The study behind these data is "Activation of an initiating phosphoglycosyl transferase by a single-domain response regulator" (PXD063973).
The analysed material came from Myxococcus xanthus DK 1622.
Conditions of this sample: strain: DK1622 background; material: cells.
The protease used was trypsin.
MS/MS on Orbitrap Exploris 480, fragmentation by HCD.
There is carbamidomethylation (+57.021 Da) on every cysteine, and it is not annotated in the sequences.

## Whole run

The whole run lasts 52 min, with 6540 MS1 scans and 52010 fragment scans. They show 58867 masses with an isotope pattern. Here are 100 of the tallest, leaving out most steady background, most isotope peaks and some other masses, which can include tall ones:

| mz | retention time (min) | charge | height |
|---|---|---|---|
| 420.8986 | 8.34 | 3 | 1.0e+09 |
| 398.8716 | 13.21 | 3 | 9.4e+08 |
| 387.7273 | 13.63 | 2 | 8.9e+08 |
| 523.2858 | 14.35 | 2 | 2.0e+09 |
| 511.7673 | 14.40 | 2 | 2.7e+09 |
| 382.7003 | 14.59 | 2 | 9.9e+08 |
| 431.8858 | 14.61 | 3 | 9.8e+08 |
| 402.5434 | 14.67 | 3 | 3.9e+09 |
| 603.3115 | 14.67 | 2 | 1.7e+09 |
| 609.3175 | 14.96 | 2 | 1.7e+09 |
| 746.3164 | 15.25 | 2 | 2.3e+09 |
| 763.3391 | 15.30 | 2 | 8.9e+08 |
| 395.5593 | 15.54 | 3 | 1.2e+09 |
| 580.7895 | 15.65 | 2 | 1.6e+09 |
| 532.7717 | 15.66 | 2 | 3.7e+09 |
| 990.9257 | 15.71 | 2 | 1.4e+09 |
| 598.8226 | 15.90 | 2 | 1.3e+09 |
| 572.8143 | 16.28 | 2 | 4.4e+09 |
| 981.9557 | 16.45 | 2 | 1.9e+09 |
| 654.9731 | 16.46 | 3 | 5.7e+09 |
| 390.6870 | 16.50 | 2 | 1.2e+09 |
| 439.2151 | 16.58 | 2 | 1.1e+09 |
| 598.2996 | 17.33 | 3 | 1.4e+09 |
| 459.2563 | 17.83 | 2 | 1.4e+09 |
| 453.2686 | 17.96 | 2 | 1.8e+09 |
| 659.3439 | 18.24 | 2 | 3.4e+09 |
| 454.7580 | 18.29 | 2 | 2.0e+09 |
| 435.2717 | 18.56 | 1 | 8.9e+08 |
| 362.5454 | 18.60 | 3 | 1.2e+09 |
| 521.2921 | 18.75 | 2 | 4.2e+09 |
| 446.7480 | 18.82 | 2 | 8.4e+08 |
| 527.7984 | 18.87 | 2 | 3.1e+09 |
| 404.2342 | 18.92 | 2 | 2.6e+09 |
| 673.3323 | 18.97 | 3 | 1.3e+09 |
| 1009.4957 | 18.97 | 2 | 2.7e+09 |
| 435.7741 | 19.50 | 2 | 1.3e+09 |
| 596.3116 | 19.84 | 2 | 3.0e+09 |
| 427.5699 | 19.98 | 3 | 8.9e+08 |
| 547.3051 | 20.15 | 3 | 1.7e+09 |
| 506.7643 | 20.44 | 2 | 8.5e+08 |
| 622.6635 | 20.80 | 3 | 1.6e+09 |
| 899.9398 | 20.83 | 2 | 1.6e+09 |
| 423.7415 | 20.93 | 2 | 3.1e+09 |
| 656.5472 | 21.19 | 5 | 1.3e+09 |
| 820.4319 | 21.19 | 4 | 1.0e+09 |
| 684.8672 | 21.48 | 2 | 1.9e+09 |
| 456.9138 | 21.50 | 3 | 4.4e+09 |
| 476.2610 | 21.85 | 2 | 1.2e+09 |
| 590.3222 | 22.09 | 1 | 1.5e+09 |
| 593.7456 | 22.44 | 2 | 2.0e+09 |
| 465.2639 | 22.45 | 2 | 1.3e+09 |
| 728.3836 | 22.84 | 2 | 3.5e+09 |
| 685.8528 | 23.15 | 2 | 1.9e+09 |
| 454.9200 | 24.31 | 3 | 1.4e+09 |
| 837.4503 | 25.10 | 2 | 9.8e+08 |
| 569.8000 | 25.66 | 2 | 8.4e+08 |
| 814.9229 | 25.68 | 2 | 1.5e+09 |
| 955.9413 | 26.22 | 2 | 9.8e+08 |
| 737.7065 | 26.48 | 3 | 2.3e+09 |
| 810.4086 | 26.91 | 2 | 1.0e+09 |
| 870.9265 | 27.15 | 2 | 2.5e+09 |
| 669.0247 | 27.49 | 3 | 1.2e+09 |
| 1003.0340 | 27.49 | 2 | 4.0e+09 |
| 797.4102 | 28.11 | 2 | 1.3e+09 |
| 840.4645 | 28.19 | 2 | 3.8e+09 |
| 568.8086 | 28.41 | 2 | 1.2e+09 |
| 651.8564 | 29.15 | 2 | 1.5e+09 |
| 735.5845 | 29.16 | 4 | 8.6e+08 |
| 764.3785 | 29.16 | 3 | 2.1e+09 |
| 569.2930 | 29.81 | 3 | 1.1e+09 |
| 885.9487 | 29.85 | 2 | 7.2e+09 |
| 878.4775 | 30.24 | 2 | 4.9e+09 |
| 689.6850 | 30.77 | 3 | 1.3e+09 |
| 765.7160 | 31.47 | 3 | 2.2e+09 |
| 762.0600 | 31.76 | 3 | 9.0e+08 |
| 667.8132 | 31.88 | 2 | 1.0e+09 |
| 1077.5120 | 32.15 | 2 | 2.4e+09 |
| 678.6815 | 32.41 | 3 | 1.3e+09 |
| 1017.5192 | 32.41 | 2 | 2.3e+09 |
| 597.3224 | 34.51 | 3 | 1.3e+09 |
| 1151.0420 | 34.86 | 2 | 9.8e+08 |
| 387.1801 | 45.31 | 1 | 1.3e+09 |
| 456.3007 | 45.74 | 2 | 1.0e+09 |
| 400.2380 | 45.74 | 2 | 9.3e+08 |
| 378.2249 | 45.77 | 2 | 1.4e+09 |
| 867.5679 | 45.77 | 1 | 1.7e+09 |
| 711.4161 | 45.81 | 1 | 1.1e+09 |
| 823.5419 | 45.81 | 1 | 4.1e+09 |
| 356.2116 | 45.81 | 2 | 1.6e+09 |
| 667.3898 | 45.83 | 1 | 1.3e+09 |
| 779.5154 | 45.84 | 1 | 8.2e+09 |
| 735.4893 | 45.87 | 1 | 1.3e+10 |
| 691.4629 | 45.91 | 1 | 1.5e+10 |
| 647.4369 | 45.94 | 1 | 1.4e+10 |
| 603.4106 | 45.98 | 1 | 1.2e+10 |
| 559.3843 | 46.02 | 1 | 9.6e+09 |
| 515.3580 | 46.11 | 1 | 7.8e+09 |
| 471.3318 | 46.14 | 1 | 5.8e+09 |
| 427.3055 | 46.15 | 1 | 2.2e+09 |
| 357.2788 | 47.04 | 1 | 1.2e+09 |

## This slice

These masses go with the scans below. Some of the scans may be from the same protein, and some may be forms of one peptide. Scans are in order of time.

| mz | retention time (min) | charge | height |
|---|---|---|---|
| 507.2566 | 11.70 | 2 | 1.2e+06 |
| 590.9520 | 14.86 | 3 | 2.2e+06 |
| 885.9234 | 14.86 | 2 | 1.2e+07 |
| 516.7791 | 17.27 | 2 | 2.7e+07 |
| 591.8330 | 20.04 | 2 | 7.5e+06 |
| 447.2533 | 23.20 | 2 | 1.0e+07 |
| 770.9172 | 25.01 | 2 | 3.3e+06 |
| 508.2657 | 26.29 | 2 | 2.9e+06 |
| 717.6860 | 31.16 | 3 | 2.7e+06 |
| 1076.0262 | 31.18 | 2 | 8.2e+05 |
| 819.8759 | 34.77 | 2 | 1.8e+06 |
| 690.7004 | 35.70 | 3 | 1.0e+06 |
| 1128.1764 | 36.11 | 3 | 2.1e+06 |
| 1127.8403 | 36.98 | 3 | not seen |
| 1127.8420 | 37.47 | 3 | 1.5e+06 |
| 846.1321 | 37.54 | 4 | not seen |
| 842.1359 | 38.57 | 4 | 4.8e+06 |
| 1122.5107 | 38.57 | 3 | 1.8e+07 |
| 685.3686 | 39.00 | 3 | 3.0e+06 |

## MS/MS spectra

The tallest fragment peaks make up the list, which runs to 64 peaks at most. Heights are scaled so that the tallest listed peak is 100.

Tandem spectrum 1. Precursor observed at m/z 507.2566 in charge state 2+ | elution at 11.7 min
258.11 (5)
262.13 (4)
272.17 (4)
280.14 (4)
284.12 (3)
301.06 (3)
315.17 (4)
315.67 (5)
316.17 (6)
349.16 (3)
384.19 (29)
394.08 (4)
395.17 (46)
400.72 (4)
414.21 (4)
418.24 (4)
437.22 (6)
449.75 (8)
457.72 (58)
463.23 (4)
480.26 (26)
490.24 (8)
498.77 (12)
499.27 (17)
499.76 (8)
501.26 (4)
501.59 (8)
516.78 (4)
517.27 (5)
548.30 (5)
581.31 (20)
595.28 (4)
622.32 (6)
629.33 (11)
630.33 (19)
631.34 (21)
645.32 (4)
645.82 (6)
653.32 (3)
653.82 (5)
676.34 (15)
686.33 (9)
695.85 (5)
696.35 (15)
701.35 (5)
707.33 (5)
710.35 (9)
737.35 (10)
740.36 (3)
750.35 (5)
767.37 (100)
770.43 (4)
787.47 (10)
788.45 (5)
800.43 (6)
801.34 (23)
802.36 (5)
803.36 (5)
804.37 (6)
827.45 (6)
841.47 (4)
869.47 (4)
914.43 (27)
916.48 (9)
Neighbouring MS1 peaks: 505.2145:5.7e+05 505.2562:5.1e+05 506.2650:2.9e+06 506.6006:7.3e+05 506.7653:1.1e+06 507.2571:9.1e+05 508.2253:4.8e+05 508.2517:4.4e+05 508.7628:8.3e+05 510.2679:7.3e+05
Fragment matches: y3 +KDR 418.24; y4 +Y 581.31; y5 +E 710.35; y6 +G 767.37; y6++ 384.19; y7 +F 914.43; y7++ 457.72; y6-NH3 750.35; b6-NH3 707.33
Hits:
  VFGEYKDR: 0.99

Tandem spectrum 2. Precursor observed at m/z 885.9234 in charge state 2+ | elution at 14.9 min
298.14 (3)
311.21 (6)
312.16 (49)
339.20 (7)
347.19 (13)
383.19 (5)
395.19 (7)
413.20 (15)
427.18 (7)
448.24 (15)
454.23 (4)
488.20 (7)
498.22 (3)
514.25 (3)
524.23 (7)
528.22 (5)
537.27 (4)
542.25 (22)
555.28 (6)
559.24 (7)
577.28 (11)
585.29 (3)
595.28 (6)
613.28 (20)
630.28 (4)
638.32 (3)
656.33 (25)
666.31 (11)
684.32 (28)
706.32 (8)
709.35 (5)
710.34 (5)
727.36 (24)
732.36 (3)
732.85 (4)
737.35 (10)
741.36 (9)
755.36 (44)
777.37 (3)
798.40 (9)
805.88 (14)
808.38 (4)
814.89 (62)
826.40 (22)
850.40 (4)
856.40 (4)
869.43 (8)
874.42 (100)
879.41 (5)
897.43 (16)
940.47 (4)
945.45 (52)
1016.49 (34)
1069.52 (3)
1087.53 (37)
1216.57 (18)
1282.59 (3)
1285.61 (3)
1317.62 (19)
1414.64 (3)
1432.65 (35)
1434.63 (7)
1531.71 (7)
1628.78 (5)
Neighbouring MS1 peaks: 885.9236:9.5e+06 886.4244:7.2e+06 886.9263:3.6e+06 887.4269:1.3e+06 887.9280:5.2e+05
Fragment matches: y3 +KAE 347.19; y4 +T 448.24; y5 +E 577.28; y6 +E 706.32; y7 +A 777.37; y8 +P 874.42; y9 +A 945.45; y10 +A 1016.49; y11 +A 1087.53; y12 +E 1216.57; y13 +T 1317.62; y14 +D 1432.65; y15 +V 1531.71; y16 +P 1628.78; y16++ 814.89; y17++ +A 850.40; b4 339.20; b5 +D 454.23; b6 +T 555.28; b7 +E 684.32; b8 +A 755.36; b9 +A 826.40; b10 +A 897.43; y8-H2O 856.40; y11-H2O 1069.52; y14-H2O 1414.64; y16-H2O++ 805.88; b6-H2O 537.27; b7-H2O 666.31; b8-H2O 737.35; b9-H2O 808.38; b10-H2O 879.41; a4 311.21; a7 656.33; a8 727.36; a9 798.40; a10 869.43; int(PAE) 298.14; int(PVD) 312.16; int(APVD) 383.19; int(PVDT) 413.20; int(PAEE) 427.18; int(PVDTE) 542.25; int(PVDTEA) 613.28
Hits:
  AAPVDTEAAAPAEETKAE: 0.99

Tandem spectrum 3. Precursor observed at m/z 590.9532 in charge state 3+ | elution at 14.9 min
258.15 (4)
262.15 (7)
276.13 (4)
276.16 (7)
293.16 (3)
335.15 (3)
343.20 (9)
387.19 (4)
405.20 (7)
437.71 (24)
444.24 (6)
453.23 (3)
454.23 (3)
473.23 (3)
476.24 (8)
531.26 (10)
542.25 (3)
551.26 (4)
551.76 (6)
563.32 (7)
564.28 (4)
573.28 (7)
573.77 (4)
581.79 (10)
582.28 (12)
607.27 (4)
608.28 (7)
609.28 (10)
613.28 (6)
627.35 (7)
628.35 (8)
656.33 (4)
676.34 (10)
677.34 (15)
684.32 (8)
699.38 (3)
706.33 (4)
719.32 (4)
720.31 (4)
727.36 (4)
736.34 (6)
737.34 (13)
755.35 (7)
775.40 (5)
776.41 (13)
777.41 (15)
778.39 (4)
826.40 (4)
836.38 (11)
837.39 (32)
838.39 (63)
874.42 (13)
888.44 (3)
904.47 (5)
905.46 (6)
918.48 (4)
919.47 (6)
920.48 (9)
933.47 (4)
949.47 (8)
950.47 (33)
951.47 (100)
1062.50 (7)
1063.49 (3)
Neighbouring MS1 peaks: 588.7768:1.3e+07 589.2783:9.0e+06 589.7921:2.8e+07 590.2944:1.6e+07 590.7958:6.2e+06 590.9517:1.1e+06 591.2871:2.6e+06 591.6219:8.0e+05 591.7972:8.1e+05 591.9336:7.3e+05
Same neutral mass as scan 2, in a different charge state and at about the same time. Recurring here: scan 2's b5, b7, b8, b9, y6 and y8.
Fragment matches: y6 706.33; y8 +PA 874.42; y8++ 437.71; y9++ +A 473.23; b5 454.23; b7 +TE 684.32; b8 +A 755.35; b9 +A 826.40; b8-H2O 737.34; a7 656.33; a8 727.36
Hits:
  AAPVDTEAAAPAEETKAE: 0.90
Further peaks fit a co-eluting peptide: TQITQMAEEK/2 at m/z 589.79, with y3 405.20; y4 476.24; y5 607.27; y7 836.38; y8 949.47

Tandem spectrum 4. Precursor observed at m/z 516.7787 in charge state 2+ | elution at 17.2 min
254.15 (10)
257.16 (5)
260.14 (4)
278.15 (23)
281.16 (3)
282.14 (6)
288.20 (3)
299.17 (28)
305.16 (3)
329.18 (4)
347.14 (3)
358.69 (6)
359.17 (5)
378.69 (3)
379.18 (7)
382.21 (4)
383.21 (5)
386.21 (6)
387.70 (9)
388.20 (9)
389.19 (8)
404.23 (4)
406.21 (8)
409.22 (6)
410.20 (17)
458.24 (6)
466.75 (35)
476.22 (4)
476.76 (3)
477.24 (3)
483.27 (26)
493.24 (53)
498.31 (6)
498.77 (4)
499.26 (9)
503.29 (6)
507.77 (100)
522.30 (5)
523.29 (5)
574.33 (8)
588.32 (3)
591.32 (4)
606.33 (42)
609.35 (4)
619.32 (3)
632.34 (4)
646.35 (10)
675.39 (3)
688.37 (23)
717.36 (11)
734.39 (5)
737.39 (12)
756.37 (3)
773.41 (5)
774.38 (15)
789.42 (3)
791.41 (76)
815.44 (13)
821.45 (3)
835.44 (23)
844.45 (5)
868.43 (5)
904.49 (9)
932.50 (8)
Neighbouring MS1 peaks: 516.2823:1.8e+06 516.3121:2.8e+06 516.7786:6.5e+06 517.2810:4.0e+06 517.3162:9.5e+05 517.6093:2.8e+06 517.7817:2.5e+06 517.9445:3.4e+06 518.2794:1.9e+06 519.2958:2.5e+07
Fragment matches: y2 +MK 278.15; y3 +Q 406.21; y4 +S 493.24; y5 +L 606.33; y6 +Q 734.39; y7 +G 791.41; y8 +L 904.49; b3 +QLG 299.17; y2-H2O 260.14; y3-H2O 388.20; y3-NH3 389.19; y4-NH3 476.22; y5-H2O 588.32; y6-NH3 717.36; y6-H2O++ 358.69; y7-NH3 774.38; y7-NH3++ 387.70; b3-H2O 281.16; b4-H2O 409.22; b4-NH3 410.20; b5-H2O 522.30; b5-NH3 523.29; b7-H2O 737.39; b8-H2O 868.43; p-H2O++ 507.77; int(SQM) 347.14
Hits:
  QLGQLSQMK: 0.99

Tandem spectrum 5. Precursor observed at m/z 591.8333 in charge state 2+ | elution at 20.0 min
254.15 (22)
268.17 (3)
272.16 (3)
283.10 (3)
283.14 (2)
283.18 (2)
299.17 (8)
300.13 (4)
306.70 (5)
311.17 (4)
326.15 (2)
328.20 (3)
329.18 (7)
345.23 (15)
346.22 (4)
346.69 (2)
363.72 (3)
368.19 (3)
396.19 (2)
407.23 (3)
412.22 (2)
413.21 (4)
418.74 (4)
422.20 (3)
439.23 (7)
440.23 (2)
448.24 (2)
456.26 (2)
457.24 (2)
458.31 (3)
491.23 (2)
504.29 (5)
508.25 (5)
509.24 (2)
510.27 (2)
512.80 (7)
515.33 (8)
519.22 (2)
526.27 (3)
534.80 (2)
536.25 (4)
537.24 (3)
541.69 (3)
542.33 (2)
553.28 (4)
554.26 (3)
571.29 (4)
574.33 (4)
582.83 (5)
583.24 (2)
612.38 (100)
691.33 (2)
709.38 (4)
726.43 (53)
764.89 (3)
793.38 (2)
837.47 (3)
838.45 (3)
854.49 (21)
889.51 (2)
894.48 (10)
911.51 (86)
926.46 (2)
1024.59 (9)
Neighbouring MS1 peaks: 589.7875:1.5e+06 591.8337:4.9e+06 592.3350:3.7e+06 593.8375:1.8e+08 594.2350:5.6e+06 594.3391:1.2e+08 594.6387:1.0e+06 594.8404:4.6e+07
Fragment matches: y3 +LGR 345.23; y4 +L 458.31; y5 +G 515.33; y6 +P 612.38; y6++ 306.70; y7 +N 726.43; y7++ 363.72; y8 +Q 854.49; y9 +G 911.51; y9++ 456.26; y10 +I 1024.59; y10++ 512.80; b3 +GTI 272.16; b4 +G 329.18; b5 +Q 457.24; b6 +N 571.29; y3-NH3 328.20; y9-NH3 894.48; y10-NH3++ 504.29; b3-H2O 254.15; b4-H2O 311.17; b5-H2O 439.23; b6-H2O 553.28; b6-NH3 554.26; p-H2O++ 582.83; int(PGL) 268.17; int(IGQ) 299.17; int(GQN) 300.13; int(IGQN) 413.21
Hits:
  GTIGQNPGLLGR: 0.99

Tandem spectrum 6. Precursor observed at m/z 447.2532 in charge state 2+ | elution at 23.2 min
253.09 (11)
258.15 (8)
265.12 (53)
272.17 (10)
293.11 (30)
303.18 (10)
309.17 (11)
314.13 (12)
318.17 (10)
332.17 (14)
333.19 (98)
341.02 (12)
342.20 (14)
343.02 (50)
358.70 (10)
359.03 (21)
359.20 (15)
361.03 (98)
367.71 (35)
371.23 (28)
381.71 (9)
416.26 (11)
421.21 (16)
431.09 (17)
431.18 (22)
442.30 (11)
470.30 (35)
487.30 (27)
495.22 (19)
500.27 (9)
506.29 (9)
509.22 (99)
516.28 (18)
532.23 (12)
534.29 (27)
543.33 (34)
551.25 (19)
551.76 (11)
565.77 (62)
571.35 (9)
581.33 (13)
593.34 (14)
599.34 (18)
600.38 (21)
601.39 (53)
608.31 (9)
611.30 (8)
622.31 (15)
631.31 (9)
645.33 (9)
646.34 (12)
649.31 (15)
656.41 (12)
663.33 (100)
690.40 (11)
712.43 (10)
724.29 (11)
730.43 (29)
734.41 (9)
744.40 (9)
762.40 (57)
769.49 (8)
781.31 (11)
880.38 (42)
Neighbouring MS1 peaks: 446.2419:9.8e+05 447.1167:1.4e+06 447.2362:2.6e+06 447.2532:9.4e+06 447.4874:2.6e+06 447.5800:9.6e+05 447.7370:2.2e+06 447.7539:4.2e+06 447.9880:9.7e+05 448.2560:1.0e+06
Fragment matches: nothing assigned
Hits: no peptide assigned

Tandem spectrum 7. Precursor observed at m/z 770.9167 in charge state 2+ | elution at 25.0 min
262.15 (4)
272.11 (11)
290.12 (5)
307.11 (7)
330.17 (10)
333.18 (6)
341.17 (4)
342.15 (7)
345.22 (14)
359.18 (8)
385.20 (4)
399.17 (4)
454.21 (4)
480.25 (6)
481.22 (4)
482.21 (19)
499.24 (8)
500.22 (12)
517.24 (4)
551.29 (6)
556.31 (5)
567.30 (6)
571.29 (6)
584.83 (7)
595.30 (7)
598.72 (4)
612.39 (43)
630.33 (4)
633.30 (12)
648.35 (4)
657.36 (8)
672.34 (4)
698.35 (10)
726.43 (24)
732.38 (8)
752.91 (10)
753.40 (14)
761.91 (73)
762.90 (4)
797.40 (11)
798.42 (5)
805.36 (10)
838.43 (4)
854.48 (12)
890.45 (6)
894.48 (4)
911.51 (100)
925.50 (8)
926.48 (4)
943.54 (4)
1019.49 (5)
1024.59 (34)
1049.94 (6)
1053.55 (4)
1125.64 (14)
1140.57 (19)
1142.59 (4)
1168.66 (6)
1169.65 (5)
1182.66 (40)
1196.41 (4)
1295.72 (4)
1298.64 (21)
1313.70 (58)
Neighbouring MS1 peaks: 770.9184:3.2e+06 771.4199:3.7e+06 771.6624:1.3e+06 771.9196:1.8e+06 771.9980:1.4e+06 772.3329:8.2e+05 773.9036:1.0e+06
Compared with scan 5, this peptide measures about 358.17 Da heavier. Recurring here: that scan's y3, y6, y7, y8, y9 and y10. Shifted by that mass: that scan's b3 to 630.33 (b6 here).
Fragment matches: y3 +LGR 345.22; y6 +PGL 612.39; y7 +N 726.43; y8 +Q 854.48; y9 +G 911.51; y10 +I 1024.59; y11 +T 1125.64; y12 +G 1182.66; y13 +M 1313.70; y13++ 657.36; b3 +QVM 359.18; b5 +GT 517.24; b6 +I 630.33; y9-NH3 894.48; y13-H2O++ 648.35; b3-H2O 341.17; b3-NH3 342.15; b4-NH3 399.17; b5-H2O 499.24; b5-NH3 500.22; b8-H2O 797.40; p-H2O++ 761.91; int(MGT-H2O) 272.11; int(MGT) 290.12
Hits:
  QVMGTIGQNPGLLGR: 0.99

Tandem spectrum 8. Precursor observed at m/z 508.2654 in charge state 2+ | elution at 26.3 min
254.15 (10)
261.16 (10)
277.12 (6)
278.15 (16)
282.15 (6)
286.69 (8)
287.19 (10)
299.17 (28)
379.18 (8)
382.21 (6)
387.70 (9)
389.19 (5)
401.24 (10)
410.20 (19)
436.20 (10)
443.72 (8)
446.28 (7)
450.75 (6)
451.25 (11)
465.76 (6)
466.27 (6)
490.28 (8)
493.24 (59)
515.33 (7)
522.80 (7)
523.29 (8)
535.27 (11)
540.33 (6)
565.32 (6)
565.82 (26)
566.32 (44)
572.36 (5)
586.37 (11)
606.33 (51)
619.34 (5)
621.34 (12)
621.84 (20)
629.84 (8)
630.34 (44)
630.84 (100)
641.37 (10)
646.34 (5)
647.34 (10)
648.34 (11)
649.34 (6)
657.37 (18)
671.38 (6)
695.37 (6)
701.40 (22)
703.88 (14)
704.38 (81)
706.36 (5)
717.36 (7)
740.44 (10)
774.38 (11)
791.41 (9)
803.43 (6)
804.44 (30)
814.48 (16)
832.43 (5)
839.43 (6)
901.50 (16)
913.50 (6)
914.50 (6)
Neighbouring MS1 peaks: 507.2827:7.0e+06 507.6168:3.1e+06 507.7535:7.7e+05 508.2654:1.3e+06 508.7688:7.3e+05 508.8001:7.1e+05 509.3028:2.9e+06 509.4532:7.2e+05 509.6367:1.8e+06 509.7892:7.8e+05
Relative to scan 4, the neutral mass is about 17.03 Da lighter. The peaks in common include that scan's y2, y4, y5 and y7. Moved by the same mass: scan 4's b3 to 282.15.
Fragment matches: y2 +MK 278.15; y4 +SQ 493.24; y5 +L 606.33; y7 +GQ 791.41; b3 +(-17.03)-QLG 282.15; b4 +Q 410.20; b5 +L 523.29; y3-NH3 389.19; y6-NH3 717.36; y7-NH3 774.38; y7-NH3++ 387.70; a3 254.15; a4 382.21; int(LGQ) 299.17
Hits:
  (-17.03)-QLGQLSQMK: 0.99

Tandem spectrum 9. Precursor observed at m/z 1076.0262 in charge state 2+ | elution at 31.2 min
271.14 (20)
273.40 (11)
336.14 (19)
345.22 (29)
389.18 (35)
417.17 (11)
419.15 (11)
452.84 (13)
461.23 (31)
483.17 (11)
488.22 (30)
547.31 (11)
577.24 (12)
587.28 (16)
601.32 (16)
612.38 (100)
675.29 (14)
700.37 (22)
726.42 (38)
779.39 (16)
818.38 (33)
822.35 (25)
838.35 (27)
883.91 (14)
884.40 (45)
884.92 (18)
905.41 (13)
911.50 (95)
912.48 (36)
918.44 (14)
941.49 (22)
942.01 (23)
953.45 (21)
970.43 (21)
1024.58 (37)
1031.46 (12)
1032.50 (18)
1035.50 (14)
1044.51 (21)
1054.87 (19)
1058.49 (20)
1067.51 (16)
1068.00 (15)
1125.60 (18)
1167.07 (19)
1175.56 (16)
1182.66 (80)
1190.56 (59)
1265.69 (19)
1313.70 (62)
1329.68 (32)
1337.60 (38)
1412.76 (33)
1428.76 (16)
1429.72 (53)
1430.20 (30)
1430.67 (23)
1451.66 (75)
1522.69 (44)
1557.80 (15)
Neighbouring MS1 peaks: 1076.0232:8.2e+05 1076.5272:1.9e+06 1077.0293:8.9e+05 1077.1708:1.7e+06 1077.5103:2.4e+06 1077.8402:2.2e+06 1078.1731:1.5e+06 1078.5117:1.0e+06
Compared with scan 7, the neutral mass is about 610.22 Da heavier. The peaks in common include scan 7's y3, y6, y7, y9, y10, y12 and y13.
Fragment matches: y3 +LGR 345.22; y6 +PGL 612.38; y7 +N 726.42; y9 +GQ 911.50; y10 +I 1024.58; y12 +GT 1182.66; y13 +M 1313.70; y14 +V 1412.76; b3 +FGM 336.14; b4 +M(+15.99) 483.17; b7 +QQV 838.35; b6-CH4SO 675.29; p-NH3++ 1067.51
Hits:
  FGMM(+15.99)QQVMGTIGQNPGLLGR: 0.95

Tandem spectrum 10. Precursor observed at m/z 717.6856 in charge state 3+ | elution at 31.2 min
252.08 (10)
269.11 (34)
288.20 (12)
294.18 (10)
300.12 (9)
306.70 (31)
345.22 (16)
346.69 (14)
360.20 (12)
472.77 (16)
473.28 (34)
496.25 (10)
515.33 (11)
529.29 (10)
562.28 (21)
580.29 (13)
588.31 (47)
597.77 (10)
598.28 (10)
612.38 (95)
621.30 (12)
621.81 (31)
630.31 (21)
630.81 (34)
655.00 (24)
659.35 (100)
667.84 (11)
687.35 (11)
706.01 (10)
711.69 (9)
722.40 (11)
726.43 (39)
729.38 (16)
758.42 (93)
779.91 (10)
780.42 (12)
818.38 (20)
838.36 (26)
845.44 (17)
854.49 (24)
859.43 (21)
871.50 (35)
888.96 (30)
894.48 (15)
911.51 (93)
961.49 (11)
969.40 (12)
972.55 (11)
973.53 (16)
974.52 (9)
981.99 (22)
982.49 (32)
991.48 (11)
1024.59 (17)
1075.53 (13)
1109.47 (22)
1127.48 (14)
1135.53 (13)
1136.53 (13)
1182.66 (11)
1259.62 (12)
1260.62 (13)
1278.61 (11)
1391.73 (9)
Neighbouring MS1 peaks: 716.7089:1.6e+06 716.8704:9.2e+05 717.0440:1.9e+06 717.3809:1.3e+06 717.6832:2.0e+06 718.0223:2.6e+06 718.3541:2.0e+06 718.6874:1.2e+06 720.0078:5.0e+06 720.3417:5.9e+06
Fragment matches: y3 +LGR 345.22; y5 +GL 515.33; y6 +P 612.38; y6++ 306.70; y7 +N 726.43; y8 +Q 854.49; y9 +G 911.51; y10 +I 1024.59; y12 +GT 1182.66; b7 838.36; b8 +M 969.40; b10 +GT 1127.48; y9-NH3 894.48; b10-H2O 1109.47; p-H2O+++ 711.69
Hits:
  FGMM(+15.99)QQVMGTIGQNPGLLGR: 0.50
  FGM(+15.99)MQQVMGTIGQNPGLLGR: 0.35
  other: 0.15
Positional isomers that this scan does not fully resolve.

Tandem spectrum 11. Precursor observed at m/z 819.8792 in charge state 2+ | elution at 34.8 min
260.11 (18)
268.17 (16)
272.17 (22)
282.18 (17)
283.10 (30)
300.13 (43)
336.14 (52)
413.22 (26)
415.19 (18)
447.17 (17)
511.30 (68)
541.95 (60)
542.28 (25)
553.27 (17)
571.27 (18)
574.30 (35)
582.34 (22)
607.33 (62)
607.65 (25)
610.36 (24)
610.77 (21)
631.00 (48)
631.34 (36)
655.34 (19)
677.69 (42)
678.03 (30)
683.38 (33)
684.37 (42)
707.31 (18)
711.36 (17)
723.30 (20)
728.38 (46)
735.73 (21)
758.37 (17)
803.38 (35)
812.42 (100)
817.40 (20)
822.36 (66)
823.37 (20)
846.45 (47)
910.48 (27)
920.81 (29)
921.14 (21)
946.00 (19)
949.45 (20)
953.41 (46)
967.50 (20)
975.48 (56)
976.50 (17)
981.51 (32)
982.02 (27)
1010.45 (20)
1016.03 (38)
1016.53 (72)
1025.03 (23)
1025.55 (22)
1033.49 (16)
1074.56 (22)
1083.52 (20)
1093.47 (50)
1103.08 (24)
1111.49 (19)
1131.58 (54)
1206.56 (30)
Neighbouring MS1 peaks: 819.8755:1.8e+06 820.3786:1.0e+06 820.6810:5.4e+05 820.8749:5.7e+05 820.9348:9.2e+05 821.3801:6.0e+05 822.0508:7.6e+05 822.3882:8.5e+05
Fragment matches: y4 415.19; y8 817.40; b3 +FGM 336.14; b6 +MQQ 723.30; b7 +V 822.36; b8 +M 953.41; b10 +GT 1111.49; b10-H2O 1093.47; b11-H2O 1206.56
Hits:
  FGMMQQVMGTIGQNP: 0.75
  other: 0.25

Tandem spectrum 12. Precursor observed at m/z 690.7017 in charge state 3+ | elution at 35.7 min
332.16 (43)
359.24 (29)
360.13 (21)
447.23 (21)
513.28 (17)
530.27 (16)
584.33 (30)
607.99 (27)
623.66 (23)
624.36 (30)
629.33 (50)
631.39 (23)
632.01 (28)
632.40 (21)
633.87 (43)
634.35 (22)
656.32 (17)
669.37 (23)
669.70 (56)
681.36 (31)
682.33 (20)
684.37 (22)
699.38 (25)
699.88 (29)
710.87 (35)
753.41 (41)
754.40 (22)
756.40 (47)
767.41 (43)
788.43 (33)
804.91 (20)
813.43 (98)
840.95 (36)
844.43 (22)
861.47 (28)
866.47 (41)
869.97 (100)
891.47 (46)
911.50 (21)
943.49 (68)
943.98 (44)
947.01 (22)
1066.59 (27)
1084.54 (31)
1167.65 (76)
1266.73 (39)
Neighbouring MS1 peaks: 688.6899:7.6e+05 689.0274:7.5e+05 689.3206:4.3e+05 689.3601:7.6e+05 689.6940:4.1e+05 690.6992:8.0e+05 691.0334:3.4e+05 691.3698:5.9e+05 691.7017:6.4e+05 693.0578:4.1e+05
Fragment matches: y3 +AIR 359.24; y5 +HQ 624.36; y6 +E 753.41; y7 +L 866.47; y9 +SL 1066.59; y10 +T 1167.65; y10++ 584.33; y11 +V 1266.73; y11++ 633.87; y12++ +M 699.38; y13++ +N 756.40; y14++ +N 813.43; y15++ +L 869.97; y16++ +M(+15.99) 943.49; y16+++ 629.33; b3 +LAM(+15.99) 332.16; y14-NH3++ 804.91; y15-NH3++ 861.47; b6-NH3 656.32; p-CH4SO+++ 669.37; int(NNM) 360.13; y12++ 13C 699.88
Hits:
  LAM(+15.99)LNNMVTSLLEHQAIR: 0.99

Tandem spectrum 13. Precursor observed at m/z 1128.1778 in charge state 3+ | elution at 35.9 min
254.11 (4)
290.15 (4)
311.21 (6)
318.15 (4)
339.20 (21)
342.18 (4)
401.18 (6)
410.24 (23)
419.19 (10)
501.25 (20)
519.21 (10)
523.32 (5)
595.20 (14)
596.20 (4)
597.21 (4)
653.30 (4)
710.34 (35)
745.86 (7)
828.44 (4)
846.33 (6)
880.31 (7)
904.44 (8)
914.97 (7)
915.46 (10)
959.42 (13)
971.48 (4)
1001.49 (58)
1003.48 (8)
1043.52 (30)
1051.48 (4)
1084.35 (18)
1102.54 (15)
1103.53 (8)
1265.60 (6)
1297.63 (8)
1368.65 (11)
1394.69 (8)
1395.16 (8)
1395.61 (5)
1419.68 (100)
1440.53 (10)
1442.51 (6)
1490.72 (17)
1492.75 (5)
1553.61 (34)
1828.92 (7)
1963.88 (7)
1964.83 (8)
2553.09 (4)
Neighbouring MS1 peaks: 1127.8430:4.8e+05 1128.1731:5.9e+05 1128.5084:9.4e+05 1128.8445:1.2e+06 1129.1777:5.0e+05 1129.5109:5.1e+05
Fragment matches: y9 904.44; y10 +P 1001.49; y10++ 501.25; y11 +T 1102.54; y12 +Y 1265.60; y14 +PG 1419.68; y14++ 710.34; y15 +A 1490.72; y15++ 745.86; y18 +PQI 1828.92; y18++ 914.97; b6 595.20; b9 +PGM 880.31; b14 1440.53; b15 +L 1553.61; y13-NH3++ 653.30; int(PGY) 318.15; int(QLP) 339.20; int(PQIA) 410.24; int(PGYT) 419.19
Hits:
  MMSGGMPGMGMPM(+15.99)QLPQIAPGYTPPMGQAAMAK as its M+1 isotope: 0.40
  MMSGGMPGMGM(+15.99)PMQLPQIAPGYTPPMGQAAMAK as its M+1 isotope: 0.40
  MMSGGMPGM(+15.99)GMPMQLPQIAPGYTPPMGQAAMAK as its M+1 isotope: 0.05
  other: 0.15
Positional isomers that this scan does not fully resolve.

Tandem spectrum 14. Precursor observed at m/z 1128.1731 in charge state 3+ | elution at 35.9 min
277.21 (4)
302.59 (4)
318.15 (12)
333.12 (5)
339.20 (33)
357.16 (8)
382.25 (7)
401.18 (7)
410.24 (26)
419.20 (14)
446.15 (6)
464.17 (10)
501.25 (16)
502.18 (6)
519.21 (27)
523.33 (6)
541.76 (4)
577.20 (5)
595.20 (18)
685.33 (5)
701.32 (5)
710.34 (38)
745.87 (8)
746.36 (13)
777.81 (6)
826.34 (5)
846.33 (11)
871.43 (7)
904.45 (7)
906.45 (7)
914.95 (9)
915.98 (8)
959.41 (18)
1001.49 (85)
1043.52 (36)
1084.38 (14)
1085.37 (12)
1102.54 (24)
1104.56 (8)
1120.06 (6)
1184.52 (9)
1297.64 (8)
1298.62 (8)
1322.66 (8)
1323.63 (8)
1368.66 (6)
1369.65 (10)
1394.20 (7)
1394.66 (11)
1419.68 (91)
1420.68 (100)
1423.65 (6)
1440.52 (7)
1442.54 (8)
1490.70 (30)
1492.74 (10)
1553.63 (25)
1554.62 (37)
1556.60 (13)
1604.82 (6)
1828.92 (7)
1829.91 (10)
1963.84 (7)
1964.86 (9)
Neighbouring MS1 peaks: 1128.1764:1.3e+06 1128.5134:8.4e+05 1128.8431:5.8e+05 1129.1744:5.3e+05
Fragment matches: y9 904.45; y10 +P 1001.49; y10++ 501.25; y11 +T 1102.54; y14 +PGY 1419.68; y14++ 710.34; y15 +A 1490.70; y15++ 745.87; y18 +PQI 1828.92; y18++ 914.95; b5 464.17; b6 +M 595.20; b11 1084.38; b14 +PMQ 1440.52; b15 +L 1553.63; y14-H2O++ 701.32; y18-NH3++ 906.45; b5-H2O 446.15; b6-H2O 577.20; int(PGY) 318.15; int(MSGG) 333.12; int(QLP) 339.20; int(PMQ) 357.16; int(PQIA) 410.24; int(PGYT) 419.20; y15++ 13C 746.36; y14 13C 1420.68; y18 13C 1829.91
Hits:
  MMSGGMPGM(+15.99)GMPMQLPQIAPGYTPPMGQAAMAK as its M+1 isotope: 0.55
  MMSGGMPGMGM(+15.99)PMQ(+0.98)LPQIAPGYTPPMGQAAMAK: 0.15
  MMSGGMPGM(+15.99)GMPMQ(+0.98)LPQIAPGYTPPMGQAAMAK: 0.10
  other: 0.20

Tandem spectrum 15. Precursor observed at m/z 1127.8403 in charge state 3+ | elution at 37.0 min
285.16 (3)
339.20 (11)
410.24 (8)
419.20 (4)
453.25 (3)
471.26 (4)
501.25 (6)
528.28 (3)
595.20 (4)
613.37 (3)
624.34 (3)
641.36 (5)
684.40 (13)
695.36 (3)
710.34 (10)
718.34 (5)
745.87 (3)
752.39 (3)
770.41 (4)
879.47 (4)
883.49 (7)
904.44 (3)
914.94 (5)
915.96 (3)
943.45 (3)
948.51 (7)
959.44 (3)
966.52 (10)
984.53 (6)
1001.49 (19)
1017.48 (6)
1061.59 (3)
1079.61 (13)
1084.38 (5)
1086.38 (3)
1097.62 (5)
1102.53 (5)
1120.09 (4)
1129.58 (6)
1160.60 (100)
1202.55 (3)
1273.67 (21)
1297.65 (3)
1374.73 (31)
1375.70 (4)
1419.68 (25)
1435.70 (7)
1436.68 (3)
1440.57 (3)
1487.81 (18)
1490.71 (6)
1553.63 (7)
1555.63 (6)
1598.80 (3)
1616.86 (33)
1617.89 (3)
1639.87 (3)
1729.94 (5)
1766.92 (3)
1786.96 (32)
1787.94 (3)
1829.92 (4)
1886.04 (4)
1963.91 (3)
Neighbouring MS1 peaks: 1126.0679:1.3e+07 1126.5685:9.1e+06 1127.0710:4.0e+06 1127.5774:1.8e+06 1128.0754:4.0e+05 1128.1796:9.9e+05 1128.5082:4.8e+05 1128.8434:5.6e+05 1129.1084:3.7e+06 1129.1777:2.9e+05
Fragment matches: y9 904.44; y10 +P 1001.49; y10++ 501.25; y11 +T 1102.53; y14 +PGY 1419.68; y14++ 710.34; y15 +A 1490.71; y15++ 745.87; b6 595.20; b11 1084.38; b15 1553.63
Hits:
  MMSGGMPGMGM(+15.99)PMQLPQIAPGYTPPMGQAAMAK: 0.45
  MMSGGMPGM(+15.99)GMPMQLPQIAPGYTPPMGQAAMAK: 0.35
  other: 0.20
Positional isomers that this scan does not fully resolve.

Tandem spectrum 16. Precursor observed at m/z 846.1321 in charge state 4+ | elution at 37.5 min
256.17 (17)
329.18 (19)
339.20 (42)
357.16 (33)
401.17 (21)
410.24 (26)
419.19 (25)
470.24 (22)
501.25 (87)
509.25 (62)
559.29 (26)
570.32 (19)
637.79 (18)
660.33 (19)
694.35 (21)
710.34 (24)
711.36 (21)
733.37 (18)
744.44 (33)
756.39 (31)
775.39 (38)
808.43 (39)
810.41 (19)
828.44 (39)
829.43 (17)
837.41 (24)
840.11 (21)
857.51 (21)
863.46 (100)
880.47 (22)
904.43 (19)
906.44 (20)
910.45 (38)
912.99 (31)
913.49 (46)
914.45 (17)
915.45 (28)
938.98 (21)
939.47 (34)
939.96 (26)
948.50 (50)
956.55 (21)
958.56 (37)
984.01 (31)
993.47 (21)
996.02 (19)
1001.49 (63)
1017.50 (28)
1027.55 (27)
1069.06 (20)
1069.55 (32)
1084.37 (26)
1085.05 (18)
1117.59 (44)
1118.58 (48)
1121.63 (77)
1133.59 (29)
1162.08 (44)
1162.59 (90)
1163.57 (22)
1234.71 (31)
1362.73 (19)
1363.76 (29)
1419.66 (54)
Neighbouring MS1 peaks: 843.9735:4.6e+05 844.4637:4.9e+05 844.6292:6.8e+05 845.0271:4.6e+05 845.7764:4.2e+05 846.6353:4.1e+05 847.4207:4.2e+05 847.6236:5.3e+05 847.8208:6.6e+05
Fragment matches: y9 904.43; y10 +P 1001.49; y10++ 501.25; y14 1419.66; y14++ 710.34; b11 1084.37; y18-NH3++ 906.44
Hits:
  MMSGGMPGM(+15.99)GMPMQLPQIAPGYTPPMGQAAMAK: 0.15
  MMSGGMPGMGM(+15.99)PMQLPQIAPGYTPPMGQAAMAK: 0.15
  MM(+15.99)SGGMPGMGMPMQLPQIAPGYTPPMGQAAMAK: 0.15
  MMSGGM(+15.99)PGMGMPMQLPQIAPGYTPPMGQAAMAK: 0.10
  other: 0.45
Positional isomers that this scan does not fully resolve.

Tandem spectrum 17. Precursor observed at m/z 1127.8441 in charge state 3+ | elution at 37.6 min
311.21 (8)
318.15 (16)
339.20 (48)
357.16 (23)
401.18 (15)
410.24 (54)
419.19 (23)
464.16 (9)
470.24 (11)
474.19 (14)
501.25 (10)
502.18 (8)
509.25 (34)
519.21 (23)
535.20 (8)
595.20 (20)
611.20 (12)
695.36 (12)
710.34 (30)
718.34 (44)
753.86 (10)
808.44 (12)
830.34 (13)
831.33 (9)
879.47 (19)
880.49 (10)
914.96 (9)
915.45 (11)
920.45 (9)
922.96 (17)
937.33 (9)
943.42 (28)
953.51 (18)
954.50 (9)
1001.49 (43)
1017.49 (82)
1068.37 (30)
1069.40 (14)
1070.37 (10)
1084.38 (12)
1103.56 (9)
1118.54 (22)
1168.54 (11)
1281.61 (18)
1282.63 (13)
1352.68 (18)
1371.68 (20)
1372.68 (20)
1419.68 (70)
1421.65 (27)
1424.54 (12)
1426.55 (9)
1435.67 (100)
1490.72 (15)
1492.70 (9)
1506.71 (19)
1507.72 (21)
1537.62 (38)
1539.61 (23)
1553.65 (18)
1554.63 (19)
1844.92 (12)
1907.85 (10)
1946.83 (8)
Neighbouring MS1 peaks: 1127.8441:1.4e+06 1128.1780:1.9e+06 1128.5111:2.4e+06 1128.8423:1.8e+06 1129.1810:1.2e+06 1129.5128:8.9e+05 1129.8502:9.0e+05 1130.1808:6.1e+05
Fragment matches: y9 920.45; y10 +P 1017.49; y10++ 509.25; y11 +T 1118.54; y12 +Y 1281.61; y14 +PG 1435.67; y14++ 718.34; y15 +A 1506.71; y15++ 753.86; y18 +PQI 1844.92; y18++ 922.96; b5 464.16; b6 +M 595.20; b10 937.33; b11 +M 1068.37; b14 +PMQ 1424.54; b15 +L 1537.62; b19 1946.83; y14-CH4SO 1371.68; y30-H2O++ 1507.72; int(PGY) 318.15; int(QLP) 339.20; int(PMQ) 357.16; int(PQIA) 410.24; int(PGYT) 419.19; int(PMQL) 470.24; int(PGMGM) 474.19; y14-CH4SO 13C 1372.68
Hits:
  MMSGGMPGMGMPMQLPQIAPGYTPPM(+15.99)GQAAMAK: 0.55
  MMSGGMPGMGMPMQLPQIAPGYTPPMGQAAM(+15.99)AK: 0.35
Positional isomers that this scan does not fully resolve.

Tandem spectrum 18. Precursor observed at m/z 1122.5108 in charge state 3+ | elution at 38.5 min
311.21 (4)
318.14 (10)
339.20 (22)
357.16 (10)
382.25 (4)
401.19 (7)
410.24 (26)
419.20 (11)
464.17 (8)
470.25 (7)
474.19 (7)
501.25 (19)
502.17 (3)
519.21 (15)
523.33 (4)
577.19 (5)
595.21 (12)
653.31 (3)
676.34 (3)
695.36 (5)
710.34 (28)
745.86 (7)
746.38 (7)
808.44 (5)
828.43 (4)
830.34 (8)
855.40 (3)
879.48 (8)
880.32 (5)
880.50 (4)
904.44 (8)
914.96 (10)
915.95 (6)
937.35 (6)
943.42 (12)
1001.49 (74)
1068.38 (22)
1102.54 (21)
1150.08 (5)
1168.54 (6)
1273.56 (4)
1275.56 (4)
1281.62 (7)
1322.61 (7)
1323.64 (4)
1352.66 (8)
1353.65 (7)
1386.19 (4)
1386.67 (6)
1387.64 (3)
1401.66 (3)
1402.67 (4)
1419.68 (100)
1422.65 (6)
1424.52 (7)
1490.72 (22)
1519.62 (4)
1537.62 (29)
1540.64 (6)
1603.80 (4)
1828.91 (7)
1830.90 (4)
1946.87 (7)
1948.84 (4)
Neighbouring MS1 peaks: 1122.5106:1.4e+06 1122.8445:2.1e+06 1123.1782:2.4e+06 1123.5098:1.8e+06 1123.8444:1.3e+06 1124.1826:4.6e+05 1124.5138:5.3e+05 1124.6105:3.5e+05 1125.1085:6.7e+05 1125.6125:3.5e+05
Fragment matches: y7 676.34; y9 +PM 904.44; y10 +P 1001.49; y10++ 501.25; y11 +T 1102.54; y13 +GY 1322.61; y14 +P 1419.68; y14++ 710.34; y15 +A 1490.72; y15++ 745.86; y16 +I 1603.80; y18 +PQ 1828.91; y18++ 914.96; b5 464.17; b6 +M 595.21; b9 +PGM 880.32; b10 +G 937.35; b11 +M 1068.38; b14 +PMQ 1424.52; b15 +L 1537.62; b19 1946.87; y13-NH3++ 653.31; y14-H2O 1401.66; y14-NH3 1402.67; b6-H2O 577.19; b15-H2O 1519.62; int(PGY) 318.14; int(QLP) 339.20; int(PMQ) 357.16; int(PQIA) 410.24; int(PGYT) 419.20; int(PMQL) 470.25; int(PGMGM) 474.19; int(PMQLPQ) 695.36
Hits:
  MMSGGMPGMGMPMQLPQIAPGYTPPMGQAAMAK: 0.90

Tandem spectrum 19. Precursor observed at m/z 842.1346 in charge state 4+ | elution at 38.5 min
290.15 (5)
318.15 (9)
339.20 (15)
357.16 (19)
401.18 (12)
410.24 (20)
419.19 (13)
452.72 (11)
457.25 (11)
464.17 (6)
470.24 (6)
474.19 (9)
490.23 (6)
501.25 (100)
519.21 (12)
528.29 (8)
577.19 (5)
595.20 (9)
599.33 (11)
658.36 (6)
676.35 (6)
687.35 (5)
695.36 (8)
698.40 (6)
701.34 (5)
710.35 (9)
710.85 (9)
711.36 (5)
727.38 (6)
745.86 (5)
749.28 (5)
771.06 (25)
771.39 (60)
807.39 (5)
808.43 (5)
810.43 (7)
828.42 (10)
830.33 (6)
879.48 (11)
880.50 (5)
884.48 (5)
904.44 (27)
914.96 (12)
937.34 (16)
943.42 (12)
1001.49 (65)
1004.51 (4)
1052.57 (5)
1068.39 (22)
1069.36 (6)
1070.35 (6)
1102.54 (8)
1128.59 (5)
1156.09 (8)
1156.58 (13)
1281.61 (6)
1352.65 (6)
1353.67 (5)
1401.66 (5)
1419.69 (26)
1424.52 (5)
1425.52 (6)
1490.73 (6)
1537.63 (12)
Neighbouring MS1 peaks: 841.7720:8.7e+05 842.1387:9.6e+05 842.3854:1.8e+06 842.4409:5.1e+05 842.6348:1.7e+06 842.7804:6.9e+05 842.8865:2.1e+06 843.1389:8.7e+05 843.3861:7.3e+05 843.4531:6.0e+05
The same neutral mass as scan 18, at another charge and at about the same time. Shared peaks include that scan's y10, y10++, y11, y14, y14++, y15, y15++ and y18++.
Fragment matches: y7 676.35; y8 +M 807.39; y9 +P 904.44; y9++ 452.72; y10 +P 1001.49; y10++ 501.25; y11 +T 1102.54; y14 +PGY 1419.69; y14++ 710.35; y15 +A 1490.73; y15++ 745.86; y18++ +PQI 914.96; b5 464.17; b6 +M 595.20; b8 +PG 749.28; b10 +MG 937.34; b11 +M 1068.39; b14 +PMQ 1424.52; b15 +L 1537.63; y14-H2O 1401.66; y14-H2O++ 701.34; b6-H2O 577.19; int(PGY) 318.15; int(QLP) 339.20; int(PMQ) 357.16; int(PQIA) 410.24; int(PGYT) 419.19; int(PMQL) 470.24; int(PGMGM) 474.19; int(PMQLPQ) 695.36; y14++ 13C 710.85; b14 13C 1425.52
Hits:
  MMSGGMPGMGMPMQLPQIAPGYTPPMGQAAMAK: 0.90

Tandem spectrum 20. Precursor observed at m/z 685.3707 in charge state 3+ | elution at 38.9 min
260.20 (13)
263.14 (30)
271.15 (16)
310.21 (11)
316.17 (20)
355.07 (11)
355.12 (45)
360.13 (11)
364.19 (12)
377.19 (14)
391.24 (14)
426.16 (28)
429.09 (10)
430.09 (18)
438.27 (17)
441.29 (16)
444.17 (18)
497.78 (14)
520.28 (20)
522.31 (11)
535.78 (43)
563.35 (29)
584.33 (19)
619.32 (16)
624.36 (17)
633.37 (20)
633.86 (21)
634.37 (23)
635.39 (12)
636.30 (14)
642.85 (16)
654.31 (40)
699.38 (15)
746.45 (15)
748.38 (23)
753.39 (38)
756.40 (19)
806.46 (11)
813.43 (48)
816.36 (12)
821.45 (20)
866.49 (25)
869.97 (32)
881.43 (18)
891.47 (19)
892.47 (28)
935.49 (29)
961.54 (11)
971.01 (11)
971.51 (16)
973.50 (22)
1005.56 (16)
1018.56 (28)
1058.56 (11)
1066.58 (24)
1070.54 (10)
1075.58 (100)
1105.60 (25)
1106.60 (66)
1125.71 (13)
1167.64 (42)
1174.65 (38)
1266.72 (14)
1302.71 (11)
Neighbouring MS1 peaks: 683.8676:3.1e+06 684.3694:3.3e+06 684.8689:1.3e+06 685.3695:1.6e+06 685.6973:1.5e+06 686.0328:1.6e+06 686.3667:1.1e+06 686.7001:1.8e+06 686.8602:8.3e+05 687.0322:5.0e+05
Against scan 12, this peptide measures about 15.99 Da lighter. The peaks in common include scan 12's y10, y10++, y11, y11++, y12++, y13++, y14++ and y15++. Shifted by that mass, divided by the ion's charge: scan 12's b3 to 316.17, y16++ to 935.49.
Fragment matches: y5 624.36; y7 +LE 866.49; y10 +TSL 1167.64; y10++ 584.33; y11 +V 1266.72; y11++ 633.86; y12++ +M 699.38; y13++ +N 756.40; y14++ +N 813.43; y15++ +L 869.97; y16++ +M 935.49; y17++ +A 971.01; b3 +LAM 316.17; int(NNM) 360.13; y11++ 13C 634.37; y17++ 13C 971.51
Hits:
  LAMLNNMVTSLLEHQAIR: 0.99

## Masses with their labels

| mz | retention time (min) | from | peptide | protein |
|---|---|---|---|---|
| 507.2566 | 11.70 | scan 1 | VFGEYKDR | rplQ |
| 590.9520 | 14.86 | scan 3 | AAPVDTEAAAPAEETKAE | rplQ |
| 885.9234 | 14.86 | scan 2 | AAPVDTEAAAPAEETKAE | rplQ |
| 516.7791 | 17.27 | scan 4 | QLGQLSQMK | ffh |
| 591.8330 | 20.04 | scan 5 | GTIGQNPGLLGR | ffh |
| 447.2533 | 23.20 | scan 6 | unknown | - |
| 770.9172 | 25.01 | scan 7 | QVMGTIGQNPGLLGR | ffh |
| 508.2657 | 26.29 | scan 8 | (-17.03)-QLGQLSQMK | ffh |
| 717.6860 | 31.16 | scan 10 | FGMM(+15.99)QQVMGTIGQNPGLLGR (site uncertain) | ffh |
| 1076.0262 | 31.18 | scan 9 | FGMM(+15.99)QQVMGTIGQNPGLLGR | ffh |
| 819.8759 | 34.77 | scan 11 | FGMMQQVMGTIGQNP (uncertain) | ffh, if the peptide is right |
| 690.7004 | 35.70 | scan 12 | LAM(+15.99)LNNMVTSLLEHQAIR | rplQ |
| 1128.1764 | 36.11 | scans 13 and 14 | MMSGGMPGM(+15.99)GMPMQLPQIAPGYTPPMGQAAMAK as its M+1 isotope (uncertain) | ffh, if the peptide is right |
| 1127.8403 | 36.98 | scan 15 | MMSGGMPGMGM(+15.99)PMQLPQIAPGYTPPMGQAAMAK (site uncertain) | ffh |
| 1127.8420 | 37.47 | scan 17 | MMSGGMPGMGMPMQLPQIAPGYTPPM(+15.99)GQAAMAK (site uncertain) | ffh |
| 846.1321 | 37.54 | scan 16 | MMSGGMPGM(+15.99)GMPMQLPQIAPGYTPPMGQAAMAK (only a guess) | ffh, if the peptide is right |
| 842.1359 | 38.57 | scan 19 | MMSGGMPGMGMPMQLPQIAPGYTPPMGQAAMAK | ffh |
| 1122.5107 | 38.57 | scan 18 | MMSGGMPGMGMPMQLPQIAPGYTPPMGQAAMAK | ffh |
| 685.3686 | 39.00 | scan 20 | LAMLNNMVTSLLEHQAIR | rplQ |

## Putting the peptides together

- Scans 1, 2, 3, 12 and 20: 3 peptides of Large ribosomal subunit protein bL17 (rplQ, Q1D747). These scans cover residues 18-35, 79-86 and 122-139 of its 139 residues.
- Scans 4, 5, 7, 8, 9, 10, 13, 15, 17, 18 and 19: 5 peptides of Signal recognition particle protein (ffh, Q1D2W0). These scans cover residues 426-445, 451-459 and 477-509 of its 548 residues. Scans 11, 14 and 16 may belong here too.